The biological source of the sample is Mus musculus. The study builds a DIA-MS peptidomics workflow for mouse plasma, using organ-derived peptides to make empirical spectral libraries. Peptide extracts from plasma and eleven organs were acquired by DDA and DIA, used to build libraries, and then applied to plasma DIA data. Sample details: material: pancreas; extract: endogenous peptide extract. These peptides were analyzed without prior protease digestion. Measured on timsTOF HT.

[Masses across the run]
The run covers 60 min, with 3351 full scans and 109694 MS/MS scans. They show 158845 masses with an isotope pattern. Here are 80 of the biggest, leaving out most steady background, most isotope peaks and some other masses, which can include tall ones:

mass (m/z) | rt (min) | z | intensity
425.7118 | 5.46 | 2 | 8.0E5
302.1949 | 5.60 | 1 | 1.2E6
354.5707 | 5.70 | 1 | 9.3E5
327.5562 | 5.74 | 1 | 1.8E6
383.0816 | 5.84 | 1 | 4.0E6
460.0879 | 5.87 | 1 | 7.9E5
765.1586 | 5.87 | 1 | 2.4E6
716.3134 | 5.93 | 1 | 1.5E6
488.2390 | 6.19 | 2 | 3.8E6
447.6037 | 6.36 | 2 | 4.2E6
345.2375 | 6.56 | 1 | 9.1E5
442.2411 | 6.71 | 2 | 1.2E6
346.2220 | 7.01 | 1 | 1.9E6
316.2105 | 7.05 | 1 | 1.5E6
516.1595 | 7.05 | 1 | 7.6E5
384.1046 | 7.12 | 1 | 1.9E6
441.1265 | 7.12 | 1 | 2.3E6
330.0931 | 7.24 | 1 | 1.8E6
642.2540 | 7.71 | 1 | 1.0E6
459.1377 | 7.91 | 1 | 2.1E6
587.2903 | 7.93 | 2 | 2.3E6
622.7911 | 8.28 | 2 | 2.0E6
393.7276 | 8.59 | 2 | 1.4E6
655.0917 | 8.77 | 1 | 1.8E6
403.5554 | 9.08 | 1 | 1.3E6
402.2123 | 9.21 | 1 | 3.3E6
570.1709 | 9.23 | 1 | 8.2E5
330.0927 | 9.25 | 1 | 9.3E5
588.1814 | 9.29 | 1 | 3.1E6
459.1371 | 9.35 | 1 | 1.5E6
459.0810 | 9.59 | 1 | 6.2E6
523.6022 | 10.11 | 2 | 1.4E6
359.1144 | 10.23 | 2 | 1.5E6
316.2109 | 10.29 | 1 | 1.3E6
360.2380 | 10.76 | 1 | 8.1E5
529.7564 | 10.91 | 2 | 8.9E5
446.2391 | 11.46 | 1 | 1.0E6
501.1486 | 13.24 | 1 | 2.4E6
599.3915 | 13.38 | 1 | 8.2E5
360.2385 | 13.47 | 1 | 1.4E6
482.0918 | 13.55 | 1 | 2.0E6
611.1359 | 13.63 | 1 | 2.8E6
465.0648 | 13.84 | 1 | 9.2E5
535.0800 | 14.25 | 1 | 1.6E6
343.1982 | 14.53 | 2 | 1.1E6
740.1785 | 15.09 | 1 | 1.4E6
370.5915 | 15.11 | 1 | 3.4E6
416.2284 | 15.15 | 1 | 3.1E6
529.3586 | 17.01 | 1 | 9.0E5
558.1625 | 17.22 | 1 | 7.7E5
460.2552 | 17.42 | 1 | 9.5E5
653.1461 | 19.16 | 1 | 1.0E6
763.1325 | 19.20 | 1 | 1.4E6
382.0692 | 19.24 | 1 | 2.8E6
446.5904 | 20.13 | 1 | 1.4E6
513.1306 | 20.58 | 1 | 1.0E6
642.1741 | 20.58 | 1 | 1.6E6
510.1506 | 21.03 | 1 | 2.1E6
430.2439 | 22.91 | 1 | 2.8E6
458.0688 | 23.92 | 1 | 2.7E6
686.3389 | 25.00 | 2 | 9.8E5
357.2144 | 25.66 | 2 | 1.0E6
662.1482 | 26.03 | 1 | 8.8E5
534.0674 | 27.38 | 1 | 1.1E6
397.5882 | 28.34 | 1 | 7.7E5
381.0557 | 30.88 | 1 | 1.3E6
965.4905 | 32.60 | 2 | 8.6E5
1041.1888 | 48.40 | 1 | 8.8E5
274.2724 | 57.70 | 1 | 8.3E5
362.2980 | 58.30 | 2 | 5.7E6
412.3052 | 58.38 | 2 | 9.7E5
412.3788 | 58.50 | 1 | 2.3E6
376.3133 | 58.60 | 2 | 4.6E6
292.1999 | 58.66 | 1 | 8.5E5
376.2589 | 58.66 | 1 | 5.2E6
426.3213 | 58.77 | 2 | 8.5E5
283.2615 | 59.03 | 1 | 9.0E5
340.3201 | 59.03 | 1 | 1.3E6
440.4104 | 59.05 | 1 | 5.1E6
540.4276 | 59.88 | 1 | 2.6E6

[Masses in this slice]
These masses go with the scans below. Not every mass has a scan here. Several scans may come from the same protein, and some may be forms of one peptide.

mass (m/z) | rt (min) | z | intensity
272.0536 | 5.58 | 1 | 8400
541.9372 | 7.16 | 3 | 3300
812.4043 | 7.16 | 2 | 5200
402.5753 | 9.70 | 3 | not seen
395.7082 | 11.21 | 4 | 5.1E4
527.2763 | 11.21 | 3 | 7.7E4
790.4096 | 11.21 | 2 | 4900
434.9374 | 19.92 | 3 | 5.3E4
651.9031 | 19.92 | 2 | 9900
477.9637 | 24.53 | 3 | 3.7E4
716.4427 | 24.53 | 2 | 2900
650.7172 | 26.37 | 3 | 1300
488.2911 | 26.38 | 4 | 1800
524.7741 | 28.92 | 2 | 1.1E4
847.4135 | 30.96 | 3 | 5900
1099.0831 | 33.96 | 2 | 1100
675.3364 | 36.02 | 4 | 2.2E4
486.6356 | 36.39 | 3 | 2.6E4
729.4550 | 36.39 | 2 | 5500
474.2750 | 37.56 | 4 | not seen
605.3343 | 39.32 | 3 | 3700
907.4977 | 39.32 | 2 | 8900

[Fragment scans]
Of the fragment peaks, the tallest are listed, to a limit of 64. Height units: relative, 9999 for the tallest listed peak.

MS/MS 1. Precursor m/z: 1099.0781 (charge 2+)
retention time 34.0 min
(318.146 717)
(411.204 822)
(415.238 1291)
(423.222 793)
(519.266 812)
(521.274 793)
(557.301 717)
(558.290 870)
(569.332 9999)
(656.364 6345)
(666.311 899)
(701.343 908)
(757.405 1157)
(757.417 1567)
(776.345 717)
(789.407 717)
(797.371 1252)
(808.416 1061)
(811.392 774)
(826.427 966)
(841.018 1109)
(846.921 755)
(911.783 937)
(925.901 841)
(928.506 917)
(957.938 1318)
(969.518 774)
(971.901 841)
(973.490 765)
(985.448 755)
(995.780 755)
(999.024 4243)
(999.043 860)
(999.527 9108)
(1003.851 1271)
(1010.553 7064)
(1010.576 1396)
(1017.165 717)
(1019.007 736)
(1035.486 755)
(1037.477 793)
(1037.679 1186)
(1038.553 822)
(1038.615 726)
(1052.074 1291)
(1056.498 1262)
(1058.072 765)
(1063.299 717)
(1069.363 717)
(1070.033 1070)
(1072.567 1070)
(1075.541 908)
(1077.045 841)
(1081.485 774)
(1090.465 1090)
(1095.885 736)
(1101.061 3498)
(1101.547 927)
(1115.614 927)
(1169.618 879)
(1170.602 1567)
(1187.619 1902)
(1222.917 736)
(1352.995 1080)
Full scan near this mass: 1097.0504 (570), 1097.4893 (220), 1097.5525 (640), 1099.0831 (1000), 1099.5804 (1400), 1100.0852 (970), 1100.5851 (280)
Peptide matches:
1. SLPSTAVTSETLPGSLSPPVEK (prob. 90%)
Assignments: 557.301 -> b6, 569.332 -> y5, 656.364 -> b7, 757.405 -> b8, 826.427 -> b9-H2O, 973.490 -> b10, 999.024 -> y20++, 999.527 -> y20++ M+1, 1010.553 -> y10, 1169.618 -> b12-H2O, 1187.619 -> b12

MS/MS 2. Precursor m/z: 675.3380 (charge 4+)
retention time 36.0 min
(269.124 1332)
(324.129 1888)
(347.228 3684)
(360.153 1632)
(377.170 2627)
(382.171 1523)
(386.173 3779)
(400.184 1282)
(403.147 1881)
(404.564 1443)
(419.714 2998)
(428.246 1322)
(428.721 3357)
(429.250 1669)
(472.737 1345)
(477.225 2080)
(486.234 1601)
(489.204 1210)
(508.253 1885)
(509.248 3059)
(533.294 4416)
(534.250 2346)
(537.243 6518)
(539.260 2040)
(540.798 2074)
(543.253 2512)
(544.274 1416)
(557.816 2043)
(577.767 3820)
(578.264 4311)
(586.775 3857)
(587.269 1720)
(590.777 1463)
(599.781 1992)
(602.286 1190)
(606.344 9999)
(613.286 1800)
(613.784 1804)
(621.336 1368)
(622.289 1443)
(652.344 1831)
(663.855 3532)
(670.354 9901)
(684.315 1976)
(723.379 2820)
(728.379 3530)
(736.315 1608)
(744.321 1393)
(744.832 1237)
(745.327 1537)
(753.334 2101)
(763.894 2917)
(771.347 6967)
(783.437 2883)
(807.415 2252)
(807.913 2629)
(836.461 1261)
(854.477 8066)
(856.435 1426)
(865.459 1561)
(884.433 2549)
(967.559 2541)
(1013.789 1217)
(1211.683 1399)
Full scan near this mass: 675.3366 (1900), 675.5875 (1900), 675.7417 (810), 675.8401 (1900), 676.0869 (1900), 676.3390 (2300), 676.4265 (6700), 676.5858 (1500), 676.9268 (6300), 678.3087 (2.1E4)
Peptide matches:
1. LSCPPWSLSNFEQLVTSLTLHDPN (prob. 60%)
2. something else (prob. 40%)
Assignments: 578.264 -> y5-NH3, 684.315 -> b6, 753.334 -> b7-H2O, 771.347 -> b7, 807.415 -> y14++, 807.913 -> y14++ M+1, 856.435 -> a8, 884.433 -> b8

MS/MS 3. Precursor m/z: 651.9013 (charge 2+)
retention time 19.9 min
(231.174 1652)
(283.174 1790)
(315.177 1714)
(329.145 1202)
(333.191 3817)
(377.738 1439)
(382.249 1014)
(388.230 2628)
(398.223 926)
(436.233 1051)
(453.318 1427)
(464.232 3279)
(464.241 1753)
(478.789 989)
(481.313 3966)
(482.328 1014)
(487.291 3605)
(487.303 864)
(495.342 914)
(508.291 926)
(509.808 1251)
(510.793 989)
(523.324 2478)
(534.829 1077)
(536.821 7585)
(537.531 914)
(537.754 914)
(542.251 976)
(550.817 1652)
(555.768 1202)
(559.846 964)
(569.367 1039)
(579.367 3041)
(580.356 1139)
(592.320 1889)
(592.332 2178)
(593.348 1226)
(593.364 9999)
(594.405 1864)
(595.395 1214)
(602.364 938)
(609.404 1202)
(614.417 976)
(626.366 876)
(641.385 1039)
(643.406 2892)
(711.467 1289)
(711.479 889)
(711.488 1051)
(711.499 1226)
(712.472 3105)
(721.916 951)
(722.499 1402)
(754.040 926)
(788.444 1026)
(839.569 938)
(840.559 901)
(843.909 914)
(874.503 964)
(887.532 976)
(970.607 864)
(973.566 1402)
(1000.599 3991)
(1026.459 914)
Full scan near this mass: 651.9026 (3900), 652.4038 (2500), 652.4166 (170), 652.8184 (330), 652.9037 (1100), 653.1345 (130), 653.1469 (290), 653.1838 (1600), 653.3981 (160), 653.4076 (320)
Peptide matches:
1. GKFMKPGKVVLV (prob. 99%)
Assignments: 231.174 -> y2, 315.177 -> b3-H2O, 333.191 -> b3, 464.232 -> b4, 481.313 -> int. PGKVV, 487.291 -> b9++, 536.821 -> b10++, 592.332 -> b5, 593.364 -> b11++, 614.417 -> y6, 711.479 -> y7, 839.569 -> y8, 874.503 -> b8, 970.607 -> y9, 973.566 -> b9

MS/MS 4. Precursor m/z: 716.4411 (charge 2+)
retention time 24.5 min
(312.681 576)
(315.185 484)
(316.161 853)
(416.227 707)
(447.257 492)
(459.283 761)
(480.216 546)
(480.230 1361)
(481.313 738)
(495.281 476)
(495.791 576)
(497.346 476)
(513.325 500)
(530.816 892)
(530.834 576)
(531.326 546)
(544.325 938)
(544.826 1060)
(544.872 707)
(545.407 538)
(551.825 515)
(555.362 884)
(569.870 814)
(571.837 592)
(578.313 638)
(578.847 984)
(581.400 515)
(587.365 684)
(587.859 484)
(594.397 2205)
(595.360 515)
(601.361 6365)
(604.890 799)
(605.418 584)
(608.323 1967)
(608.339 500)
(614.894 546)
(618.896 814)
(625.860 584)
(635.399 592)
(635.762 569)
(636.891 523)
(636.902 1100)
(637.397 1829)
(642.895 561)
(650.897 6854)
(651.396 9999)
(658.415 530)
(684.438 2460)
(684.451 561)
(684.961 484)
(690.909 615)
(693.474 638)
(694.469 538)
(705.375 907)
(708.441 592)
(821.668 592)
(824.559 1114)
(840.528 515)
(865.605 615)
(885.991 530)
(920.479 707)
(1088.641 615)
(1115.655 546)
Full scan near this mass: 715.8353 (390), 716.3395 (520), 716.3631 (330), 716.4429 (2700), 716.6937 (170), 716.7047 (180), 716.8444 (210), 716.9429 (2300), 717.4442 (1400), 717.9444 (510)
Peptide matches:
1. GKFM(+15.99)KPGKVVLVL (prob. 99%)
Assignments: 315.185 -> b3-H2O, 316.161 -> b3-NH3, 416.227 -> b4-CH4SO, 480.230 -> b4, 481.313 -> int. PGKVV, 495.281 -> b9++, 544.325 -> b5-CH4SO, 544.826 -> b10++, 594.397 -> int. PGKVVL, 601.361 -> b11++, 608.323 -> b5, 650.897 -> b12++, 651.396 -> b12++ M+1, 705.375 -> b6, 824.559 -> y8, 1088.641 -> b10

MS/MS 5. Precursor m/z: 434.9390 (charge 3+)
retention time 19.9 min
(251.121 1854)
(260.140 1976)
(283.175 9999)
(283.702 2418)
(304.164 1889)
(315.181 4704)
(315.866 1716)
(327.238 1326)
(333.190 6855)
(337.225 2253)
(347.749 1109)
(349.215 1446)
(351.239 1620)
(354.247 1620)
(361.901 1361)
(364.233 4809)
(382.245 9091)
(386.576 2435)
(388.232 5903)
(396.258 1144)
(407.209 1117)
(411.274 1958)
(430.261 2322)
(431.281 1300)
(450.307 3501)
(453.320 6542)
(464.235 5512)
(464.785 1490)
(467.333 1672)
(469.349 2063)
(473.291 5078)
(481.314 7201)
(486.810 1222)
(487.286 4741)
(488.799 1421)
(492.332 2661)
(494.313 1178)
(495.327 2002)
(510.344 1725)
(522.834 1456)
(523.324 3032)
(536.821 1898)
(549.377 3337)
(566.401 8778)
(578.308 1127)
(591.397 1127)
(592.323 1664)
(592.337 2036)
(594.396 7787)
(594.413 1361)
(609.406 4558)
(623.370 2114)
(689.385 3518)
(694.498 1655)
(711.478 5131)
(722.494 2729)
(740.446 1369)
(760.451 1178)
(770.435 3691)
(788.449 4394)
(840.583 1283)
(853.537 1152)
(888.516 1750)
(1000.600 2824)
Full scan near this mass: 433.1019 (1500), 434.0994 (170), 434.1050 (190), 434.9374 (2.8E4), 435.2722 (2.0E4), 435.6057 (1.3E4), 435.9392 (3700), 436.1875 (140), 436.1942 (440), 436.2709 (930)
The same neutral mass as scan 3, at another charge and at about the same time. Recurring here: that scan's b3, b4, b5, b9++, b10++ and y7.
Peptide matches:
1. GKFMKPGKVVLV (prob. 99%)
Assignments: 315.181 -> b3-H2O, 333.190 -> b3, 464.235 -> b4, 487.286 -> b9++, 536.821 -> b10++, 592.323 -> b5, 689.385 -> b6, 711.478 -> y7

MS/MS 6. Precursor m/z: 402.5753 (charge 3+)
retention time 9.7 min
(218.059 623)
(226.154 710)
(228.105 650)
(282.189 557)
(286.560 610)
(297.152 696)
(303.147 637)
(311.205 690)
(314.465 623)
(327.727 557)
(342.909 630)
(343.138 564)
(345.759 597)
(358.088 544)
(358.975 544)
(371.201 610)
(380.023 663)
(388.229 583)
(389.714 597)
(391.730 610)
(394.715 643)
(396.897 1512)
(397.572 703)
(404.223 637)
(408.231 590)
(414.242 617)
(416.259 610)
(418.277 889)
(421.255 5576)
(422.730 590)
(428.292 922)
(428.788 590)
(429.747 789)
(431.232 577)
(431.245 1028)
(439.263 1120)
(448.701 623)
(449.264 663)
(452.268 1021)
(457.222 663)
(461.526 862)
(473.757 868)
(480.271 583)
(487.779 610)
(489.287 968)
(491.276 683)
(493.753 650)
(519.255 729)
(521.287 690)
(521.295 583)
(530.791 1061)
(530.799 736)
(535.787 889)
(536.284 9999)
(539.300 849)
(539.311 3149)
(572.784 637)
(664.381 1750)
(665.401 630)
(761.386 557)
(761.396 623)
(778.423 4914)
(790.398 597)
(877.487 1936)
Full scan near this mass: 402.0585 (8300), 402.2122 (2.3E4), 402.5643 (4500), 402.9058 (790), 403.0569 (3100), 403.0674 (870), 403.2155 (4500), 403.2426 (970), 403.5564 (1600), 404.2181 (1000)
Peptide matches:
1. KTVVNKDVFR (prob. 90%)
Assignments: 311.205 -> b3-H2O, 389.714 -> y6++, 396.897 -> prec-NH3+++, 404.223 -> y3-NH3, 421.255 -> y3, 428.292 -> b4, 480.271 -> y8-NH3++, 519.255 -> y4-NH3, 530.791 -> y9-NH3++, 536.284 -> y4, 539.311 -> y9++, 664.381 -> y5, 761.396 -> y6-NH3, 778.423 -> y6, 877.487 -> y7

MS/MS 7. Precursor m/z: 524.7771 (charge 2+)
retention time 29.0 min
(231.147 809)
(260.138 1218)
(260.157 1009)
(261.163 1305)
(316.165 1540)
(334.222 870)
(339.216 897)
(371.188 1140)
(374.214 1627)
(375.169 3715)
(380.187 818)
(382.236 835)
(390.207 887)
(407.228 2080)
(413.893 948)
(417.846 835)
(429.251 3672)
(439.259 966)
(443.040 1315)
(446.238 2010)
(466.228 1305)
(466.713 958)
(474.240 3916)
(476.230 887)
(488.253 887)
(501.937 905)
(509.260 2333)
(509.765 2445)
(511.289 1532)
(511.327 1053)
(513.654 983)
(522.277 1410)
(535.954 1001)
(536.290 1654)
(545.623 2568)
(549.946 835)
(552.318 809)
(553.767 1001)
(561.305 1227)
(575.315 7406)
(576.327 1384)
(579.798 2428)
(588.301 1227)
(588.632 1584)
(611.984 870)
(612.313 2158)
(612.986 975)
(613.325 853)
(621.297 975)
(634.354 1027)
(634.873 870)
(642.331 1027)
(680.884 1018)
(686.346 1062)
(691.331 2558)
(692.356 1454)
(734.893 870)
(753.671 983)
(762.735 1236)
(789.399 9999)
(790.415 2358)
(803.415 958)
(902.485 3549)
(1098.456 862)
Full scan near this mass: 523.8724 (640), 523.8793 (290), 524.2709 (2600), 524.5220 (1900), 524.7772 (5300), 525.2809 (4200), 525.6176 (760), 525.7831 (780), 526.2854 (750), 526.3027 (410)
Peptide matches:
1. M(+15.99)VQVPAFLQ (prob. 80%)
2. something else (prob. 20%)
Assignments: 260.157 -> y2, 316.165 -> int. PAF, 375.169 -> b3, 390.207 -> y3-NH3, 407.228 -> y3, 429.251 -> int. PAFL, 474.240 -> b4, 575.315 -> y5, 642.331 -> b6, 789.399 -> b7, 902.485 -> b8

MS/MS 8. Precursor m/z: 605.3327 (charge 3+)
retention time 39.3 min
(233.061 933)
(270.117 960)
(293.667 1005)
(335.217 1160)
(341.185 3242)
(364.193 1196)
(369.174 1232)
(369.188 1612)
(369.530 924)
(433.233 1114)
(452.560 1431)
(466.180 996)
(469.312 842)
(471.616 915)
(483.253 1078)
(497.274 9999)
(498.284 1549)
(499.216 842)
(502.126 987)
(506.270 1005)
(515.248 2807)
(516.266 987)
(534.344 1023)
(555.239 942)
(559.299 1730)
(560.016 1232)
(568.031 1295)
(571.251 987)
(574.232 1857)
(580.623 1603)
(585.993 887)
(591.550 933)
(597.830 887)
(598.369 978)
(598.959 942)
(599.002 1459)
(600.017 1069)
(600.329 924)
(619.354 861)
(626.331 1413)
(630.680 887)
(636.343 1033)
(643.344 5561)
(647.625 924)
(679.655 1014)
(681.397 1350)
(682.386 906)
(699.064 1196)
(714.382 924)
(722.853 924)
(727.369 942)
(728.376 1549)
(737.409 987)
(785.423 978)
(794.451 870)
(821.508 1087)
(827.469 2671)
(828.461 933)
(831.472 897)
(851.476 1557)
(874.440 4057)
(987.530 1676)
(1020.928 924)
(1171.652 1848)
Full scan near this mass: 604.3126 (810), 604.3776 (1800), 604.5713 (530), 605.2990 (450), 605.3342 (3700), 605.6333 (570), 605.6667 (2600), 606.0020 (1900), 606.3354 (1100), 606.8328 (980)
Peptide matches:
1. (+42.01)-ANLERTFIAIKPDGVQ (prob. 90%)
Assignments: 341.185 -> b3, 364.193 -> b6++, 515.248 -> y5, 626.331 -> b5, 643.344 -> y6, 727.369 -> b6, 737.409 -> y13++, 827.469 -> y8, 874.440 -> b7, 987.530 -> b8, 1171.652 -> b10

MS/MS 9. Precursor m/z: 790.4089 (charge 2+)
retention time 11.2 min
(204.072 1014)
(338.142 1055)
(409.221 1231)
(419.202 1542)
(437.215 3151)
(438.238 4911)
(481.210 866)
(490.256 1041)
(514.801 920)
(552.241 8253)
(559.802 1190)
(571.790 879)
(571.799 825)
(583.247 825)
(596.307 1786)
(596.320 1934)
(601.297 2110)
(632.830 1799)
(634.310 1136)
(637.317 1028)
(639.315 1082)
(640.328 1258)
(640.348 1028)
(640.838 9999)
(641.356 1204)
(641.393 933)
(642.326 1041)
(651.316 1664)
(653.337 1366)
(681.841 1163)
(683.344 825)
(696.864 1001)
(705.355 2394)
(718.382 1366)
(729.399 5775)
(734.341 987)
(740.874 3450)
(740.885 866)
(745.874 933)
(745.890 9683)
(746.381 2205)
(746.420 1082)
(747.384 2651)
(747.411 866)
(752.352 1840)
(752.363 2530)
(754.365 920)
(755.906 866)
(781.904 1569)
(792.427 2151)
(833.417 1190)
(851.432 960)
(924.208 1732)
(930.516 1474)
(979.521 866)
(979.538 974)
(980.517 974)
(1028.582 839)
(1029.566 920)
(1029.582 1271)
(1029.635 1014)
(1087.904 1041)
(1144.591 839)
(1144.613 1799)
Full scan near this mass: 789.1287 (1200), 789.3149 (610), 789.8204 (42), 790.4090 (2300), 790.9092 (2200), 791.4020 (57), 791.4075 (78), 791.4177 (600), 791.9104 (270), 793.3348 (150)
Peptide matches:
1. VAEHDVTVKYYGKA (prob. 99%)
Assignments: 409.221 -> a4, 419.202 -> b4-H2O, 437.215 -> b4, 438.238 -> y4, 481.210 -> int. EHDV, 490.256 -> b9++, 514.801 -> y9++, 552.241 -> b5, 571.799 -> b10++, 601.297 -> y5, 640.838 -> y11++, 651.316 -> b6, 653.337 -> b11++, 681.841 -> b12++, 705.355 -> y12++, 729.399 -> y6, 734.341 -> b7-H2O, 740.874 -> y13++, 745.890 -> b13++, 752.363 -> b7, 781.904 -> prec-NH3++, 833.417 -> b8-H2O, 851.432 -> b8, 979.521 -> b9, 980.517 -> b9 M+1, 1028.582 -> y9

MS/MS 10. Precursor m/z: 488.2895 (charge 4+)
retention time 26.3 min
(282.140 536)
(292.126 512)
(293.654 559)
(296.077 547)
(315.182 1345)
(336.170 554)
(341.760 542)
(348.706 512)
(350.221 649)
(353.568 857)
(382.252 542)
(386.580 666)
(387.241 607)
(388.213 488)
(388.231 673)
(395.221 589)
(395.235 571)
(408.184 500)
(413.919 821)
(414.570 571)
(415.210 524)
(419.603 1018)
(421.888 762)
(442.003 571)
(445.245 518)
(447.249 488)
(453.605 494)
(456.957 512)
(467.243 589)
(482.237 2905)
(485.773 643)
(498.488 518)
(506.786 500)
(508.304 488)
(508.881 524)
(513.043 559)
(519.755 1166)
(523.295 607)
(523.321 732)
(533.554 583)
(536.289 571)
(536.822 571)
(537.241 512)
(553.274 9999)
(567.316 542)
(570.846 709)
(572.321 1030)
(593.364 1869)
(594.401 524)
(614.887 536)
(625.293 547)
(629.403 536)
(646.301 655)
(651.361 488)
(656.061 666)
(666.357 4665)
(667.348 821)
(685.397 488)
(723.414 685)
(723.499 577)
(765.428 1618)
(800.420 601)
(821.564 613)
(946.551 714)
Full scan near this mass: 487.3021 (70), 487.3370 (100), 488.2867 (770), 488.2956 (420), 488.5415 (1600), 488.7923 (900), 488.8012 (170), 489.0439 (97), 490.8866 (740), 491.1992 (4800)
Peptide matches:
1. GKFMKPGKVVLVLAGRYS (prob. 90%)
Assignments: 315.182 -> b3-H2O, 482.237 -> y4, 536.822 -> b10++, 553.274 -> y5, 593.364 -> b11++, 594.401 -> int. PGKVVL, 666.357 -> y6, 765.428 -> y7

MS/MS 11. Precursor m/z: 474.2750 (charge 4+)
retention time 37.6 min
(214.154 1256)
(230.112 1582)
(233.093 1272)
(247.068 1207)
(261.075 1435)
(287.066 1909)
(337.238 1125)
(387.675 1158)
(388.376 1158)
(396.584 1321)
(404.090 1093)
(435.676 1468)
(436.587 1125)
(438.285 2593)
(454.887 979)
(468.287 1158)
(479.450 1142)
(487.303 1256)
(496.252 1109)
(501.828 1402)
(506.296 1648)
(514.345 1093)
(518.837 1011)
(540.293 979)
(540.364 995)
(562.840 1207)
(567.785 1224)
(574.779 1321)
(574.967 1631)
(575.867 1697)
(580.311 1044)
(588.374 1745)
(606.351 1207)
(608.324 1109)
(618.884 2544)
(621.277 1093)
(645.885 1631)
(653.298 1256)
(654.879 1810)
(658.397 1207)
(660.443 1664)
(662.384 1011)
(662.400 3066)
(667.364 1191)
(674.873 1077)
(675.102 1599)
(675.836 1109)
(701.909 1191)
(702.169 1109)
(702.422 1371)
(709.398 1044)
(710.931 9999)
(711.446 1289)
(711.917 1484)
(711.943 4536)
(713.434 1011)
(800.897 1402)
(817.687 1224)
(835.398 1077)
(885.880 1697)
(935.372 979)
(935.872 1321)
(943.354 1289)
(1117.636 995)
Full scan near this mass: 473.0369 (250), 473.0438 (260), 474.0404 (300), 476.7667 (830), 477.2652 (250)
Peptide matches:
1. MTQIPSSFKLGFLRRL (prob. 90%)
Assignments: 233.093 -> b2, 501.828 -> y8++, 540.364 -> y4-NH3, 618.884 -> y10++, 662.400 -> y11++, 701.909 -> y12-H2O++, 702.422 -> y12-NH3++, 710.931 -> y12++

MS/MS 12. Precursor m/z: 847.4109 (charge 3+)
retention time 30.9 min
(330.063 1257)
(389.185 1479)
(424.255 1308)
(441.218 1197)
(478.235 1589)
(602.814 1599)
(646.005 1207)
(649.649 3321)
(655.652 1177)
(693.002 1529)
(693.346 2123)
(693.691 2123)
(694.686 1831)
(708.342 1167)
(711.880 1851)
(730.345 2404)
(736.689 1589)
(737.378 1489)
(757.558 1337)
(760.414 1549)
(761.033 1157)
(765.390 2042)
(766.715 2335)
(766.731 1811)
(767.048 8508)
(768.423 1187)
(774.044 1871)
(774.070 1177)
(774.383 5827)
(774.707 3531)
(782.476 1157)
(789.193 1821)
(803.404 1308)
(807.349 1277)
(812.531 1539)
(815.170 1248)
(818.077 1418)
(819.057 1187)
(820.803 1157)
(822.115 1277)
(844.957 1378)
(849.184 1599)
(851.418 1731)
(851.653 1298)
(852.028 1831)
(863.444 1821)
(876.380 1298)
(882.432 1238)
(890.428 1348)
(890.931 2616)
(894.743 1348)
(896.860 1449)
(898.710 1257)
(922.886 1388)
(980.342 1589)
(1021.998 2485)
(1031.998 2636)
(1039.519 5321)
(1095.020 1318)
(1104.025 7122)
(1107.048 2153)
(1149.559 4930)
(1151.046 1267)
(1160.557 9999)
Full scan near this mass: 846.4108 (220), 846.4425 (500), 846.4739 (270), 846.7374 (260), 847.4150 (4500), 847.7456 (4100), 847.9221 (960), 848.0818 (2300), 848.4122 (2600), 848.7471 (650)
Peptide matches:
1. (+42.01)-AEPSAPESKHKSSLNSSPWSGLMA (prob. 90%)
Assignments: 389.185 -> int. SGLM, 478.235 -> y5, 737.378 -> b14-H2O++, 766.715 -> y22+++, 803.404 -> b15++, 890.428 -> b17++, 890.931 -> b17++ M+1, 1021.998 -> y19++, 1031.998 -> b19++, 1095.020 -> b21-H2O++, 1104.025 -> b21++, 1149.559 -> y22++, 1160.557 -> b22++

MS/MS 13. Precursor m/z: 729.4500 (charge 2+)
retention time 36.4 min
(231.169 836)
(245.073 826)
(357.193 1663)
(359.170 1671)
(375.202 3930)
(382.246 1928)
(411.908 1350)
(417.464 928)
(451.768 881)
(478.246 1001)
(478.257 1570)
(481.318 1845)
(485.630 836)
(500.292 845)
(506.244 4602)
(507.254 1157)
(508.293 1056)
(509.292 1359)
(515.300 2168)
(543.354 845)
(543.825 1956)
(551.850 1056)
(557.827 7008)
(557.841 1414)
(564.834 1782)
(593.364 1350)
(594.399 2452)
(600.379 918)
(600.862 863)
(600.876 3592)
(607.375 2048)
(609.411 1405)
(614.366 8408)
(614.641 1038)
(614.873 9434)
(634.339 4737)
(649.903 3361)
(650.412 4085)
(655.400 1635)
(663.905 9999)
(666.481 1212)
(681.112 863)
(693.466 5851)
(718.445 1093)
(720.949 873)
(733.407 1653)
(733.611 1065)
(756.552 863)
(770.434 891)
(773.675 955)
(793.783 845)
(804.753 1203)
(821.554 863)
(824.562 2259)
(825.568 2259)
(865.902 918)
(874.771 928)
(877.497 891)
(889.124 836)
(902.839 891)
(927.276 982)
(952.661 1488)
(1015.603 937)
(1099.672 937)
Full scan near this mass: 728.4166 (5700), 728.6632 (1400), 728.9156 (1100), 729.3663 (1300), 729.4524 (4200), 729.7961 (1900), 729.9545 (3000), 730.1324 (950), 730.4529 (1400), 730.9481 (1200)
Compared with scan 4, this peptide measures about 26.02 Da heavier. Recurring here: scan 4's y8. Shifted by that mass, divided by the ion's charge: scan 4's b4 to 506.244, b5 to 634.339, b9++ to 508.293, b10++ to 557.827, b11++ to 614.366.
Peptide matches:
1. (+42.01)-GKFMKPGKVVLVL (prob. 99%)
Assignments: 231.169 -> y2, 357.193 -> b3-H2O, 375.202 -> b3, 382.246 -> int. PGKV, 478.246 -> a4, 481.318 -> int. PGKVV, 506.244 -> b4, 508.293 -> b9++, 557.827 -> b10++, 594.399 -> int. PGKVVL, 607.375 -> y11-NH3++, 614.366 -> b11++, 614.873 -> b11++ M+1, 634.339 -> b5, 663.905 -> b12++, 824.562 -> y8, 825.568 -> y8 M+1, 952.661 -> y9

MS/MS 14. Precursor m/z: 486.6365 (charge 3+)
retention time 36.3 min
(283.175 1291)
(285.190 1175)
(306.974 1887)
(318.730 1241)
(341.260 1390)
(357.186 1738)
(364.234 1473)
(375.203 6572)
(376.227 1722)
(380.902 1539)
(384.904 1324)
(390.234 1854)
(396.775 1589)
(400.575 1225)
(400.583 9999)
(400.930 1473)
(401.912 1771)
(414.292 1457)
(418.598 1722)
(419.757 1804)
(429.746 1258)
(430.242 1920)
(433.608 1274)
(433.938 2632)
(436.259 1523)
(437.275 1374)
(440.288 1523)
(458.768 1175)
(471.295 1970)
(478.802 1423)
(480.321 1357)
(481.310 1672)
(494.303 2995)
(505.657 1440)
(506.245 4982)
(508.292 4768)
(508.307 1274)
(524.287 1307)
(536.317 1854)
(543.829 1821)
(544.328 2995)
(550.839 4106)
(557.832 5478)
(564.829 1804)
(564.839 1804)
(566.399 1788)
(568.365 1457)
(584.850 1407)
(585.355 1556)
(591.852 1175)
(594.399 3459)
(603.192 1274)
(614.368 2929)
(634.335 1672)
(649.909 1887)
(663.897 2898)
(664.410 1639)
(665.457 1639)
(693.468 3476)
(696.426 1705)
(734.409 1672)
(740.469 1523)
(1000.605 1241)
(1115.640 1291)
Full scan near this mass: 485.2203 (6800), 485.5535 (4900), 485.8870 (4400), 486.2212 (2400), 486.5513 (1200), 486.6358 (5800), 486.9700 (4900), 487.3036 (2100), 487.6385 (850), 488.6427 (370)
The same neutral mass as scan 13, in a different charge state and at about the same time. Recurring here: that scan's b3, b4, b5, b9++, b10++, b11++ and b12++.
Peptide matches:
1. (+42.01)-GKFMKPGKVVLVL (prob. 99%)
Assignments: 283.175 -> int. KPG, 285.190 -> int. GKV, 357.186 -> b3-H2O, 375.203 -> b3, 481.310 -> int. PGKVV, 506.245 -> b4, 508.292 -> b9++, 557.832 -> b10++, 594.399 -> int. PGKVVL, 614.368 -> b11++, 634.335 -> b5, 663.897 -> b12++

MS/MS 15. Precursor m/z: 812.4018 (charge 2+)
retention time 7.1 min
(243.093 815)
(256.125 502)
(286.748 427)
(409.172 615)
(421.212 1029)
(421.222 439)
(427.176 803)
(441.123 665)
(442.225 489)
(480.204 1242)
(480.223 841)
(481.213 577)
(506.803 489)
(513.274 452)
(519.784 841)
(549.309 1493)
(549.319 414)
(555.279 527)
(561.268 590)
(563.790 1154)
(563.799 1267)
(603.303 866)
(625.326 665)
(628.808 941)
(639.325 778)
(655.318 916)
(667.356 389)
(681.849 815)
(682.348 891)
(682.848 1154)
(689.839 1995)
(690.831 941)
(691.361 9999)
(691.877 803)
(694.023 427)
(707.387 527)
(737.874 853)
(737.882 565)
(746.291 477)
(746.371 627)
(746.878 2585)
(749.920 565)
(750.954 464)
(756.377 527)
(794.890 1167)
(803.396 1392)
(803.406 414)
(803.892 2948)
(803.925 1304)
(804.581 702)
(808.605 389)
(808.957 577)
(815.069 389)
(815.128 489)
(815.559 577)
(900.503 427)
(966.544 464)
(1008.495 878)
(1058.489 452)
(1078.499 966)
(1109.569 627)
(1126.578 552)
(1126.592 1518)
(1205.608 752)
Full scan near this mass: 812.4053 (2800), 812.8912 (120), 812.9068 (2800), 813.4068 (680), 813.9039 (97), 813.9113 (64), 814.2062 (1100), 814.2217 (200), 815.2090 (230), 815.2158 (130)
Peptide matches:
1. (+42.01)-AEPSAPESKHKSSLN (prob. 90%)
Assignments: 243.093 -> b2, 409.172 -> b4-H2O, 427.176 -> b4, 480.204 -> b5-H2O, 555.279 -> y10-NH3++, 563.799 -> y10++, 667.356 -> y6-H2O, 682.348 -> y13-H2O++, 682.848 -> y13-NH3++, 689.839 -> b13++, 691.361 -> y13++, 707.387 -> int. PESKHK, 737.874 -> b14-NH3++, 746.371 -> b14++, 746.878 -> y14-H2O++, 803.396 -> prec-H2O++, 803.892 -> prec-NH3++, 900.503 -> y8, 1058.489 -> b10-H2O, 1109.569 -> y10-NH3, 1126.592 -> y10

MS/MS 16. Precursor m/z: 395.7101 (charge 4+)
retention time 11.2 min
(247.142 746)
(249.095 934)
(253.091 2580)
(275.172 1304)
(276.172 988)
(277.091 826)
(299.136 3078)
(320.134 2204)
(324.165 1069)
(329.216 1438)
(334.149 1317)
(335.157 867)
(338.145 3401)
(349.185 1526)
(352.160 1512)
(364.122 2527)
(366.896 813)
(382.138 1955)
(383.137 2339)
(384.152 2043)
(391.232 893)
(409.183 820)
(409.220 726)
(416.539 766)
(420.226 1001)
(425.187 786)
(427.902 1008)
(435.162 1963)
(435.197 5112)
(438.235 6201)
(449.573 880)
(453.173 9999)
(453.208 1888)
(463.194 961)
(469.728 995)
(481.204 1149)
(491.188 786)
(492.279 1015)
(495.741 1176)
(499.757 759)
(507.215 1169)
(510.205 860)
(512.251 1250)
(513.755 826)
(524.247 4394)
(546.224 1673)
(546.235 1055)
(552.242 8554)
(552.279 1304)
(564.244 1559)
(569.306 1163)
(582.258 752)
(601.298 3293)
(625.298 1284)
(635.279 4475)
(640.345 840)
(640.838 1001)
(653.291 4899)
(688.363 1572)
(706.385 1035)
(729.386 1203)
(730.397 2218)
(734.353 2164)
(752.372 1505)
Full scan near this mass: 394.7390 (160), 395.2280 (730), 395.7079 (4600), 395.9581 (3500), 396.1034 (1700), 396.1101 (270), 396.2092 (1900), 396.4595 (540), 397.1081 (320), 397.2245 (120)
The same neutral mass as scan 9, at another charge and at about the same time. Recurring here: scan 9's b5, y4, y5, y6 and y11++.
Peptide matches:
1. VAEHDVTVKYYGKA (prob. 95%)
Assignments: 275.172 -> y3, 320.134 -> int. AEH-H2O, 338.145 -> int. AEH, 349.185 -> int. YGK, 352.160 -> int. HDV, 382.138 -> int. EHD, 391.232 -> int. VKY, 420.226 -> y4-H2O, 438.235 -> y4, 453.173 -> int. AEHD, 453.208 -> int. HDVT, 481.204 -> int. EHDV, 492.279 -> int. TVKY, 512.251 -> int. KYYG, 524.247 -> a5, 552.242 -> b5, 601.298 -> y5, 640.838 -> y11++, 729.386 -> y6, 734.353 -> b7-H2O

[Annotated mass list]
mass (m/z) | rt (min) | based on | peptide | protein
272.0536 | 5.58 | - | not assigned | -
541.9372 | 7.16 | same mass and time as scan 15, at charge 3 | (+42.01)-AEPSAPESKHKSSLN | Stt3b
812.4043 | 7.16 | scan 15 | (+42.01)-AEPSAPESKHKSSLN | Stt3b
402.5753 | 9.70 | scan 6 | KTVVNKDVFR | Rpl27
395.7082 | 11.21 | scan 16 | VAEHDVTVKYYGKA | Pm20d2
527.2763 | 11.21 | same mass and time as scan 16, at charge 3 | VAEHDVTVKYYGKA | Pm20d2
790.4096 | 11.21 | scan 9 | VAEHDVTVKYYGKA | Pm20d2
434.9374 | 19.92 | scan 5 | GKFMKPGKVVLV | Rpl27
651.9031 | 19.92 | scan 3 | GKFMKPGKVVLV | Rpl27
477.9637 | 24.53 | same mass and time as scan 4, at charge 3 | GKFM(+15.99)KPGKVVLVL | Rpl27
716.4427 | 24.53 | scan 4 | GKFM(+15.99)KPGKVVLVL | Rpl27
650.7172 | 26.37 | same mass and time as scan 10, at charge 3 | GKFMKPGKVVLVLAGRYS | Rpl27
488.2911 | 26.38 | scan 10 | GKFMKPGKVVLVLAGRYS | Rpl27
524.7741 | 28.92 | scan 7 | M(+15.99)VQVPAFLQ (uncertain) | -
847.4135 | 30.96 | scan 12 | (+42.01)-AEPSAPESKHKSSLNSSPWSGLMA | Stt3b
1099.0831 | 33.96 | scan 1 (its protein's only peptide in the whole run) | SLPSTAVTSETLPGSLSPPVEK | Dlg1 (rests on one peptide)
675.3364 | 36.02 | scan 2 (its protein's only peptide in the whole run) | LSCPPWSLSNFEQLVTSLTLHDPN (uncertain) | Rangrf, if the peptide is right (rests on one peptide)
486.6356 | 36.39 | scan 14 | (+42.01)-GKFMKPGKVVLVL | Rpl27
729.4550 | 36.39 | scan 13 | (+42.01)-GKFMKPGKVVLVL | Rpl27
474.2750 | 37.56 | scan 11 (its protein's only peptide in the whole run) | MTQIPSSFKLGFLRRL | Myo5c (rests on one peptide)
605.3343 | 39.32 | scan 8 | (+42.01)-ANLERTFIAIKPDGVQ | Nme2
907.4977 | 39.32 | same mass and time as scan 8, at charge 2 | (+42.01)-ANLERTFIAIKPDGVQ | Nme2

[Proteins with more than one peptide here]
- Scans 3, 4, 5, 6, 10, 13 and 14: 4 peptides of Large ribosomal subunit protein eL27 (Rpl27, P61358). These scans cover residues 2-19 and 93-102 of its 136 residues.
- Scans 12 and 15: 2 peptides of Dolichyl-diphosphooligosaccharide--protein glycosyltransferase subunit STT3B (Stt3b, Q3TDQ1). These scans cover residues 2-25 of its 823 residues.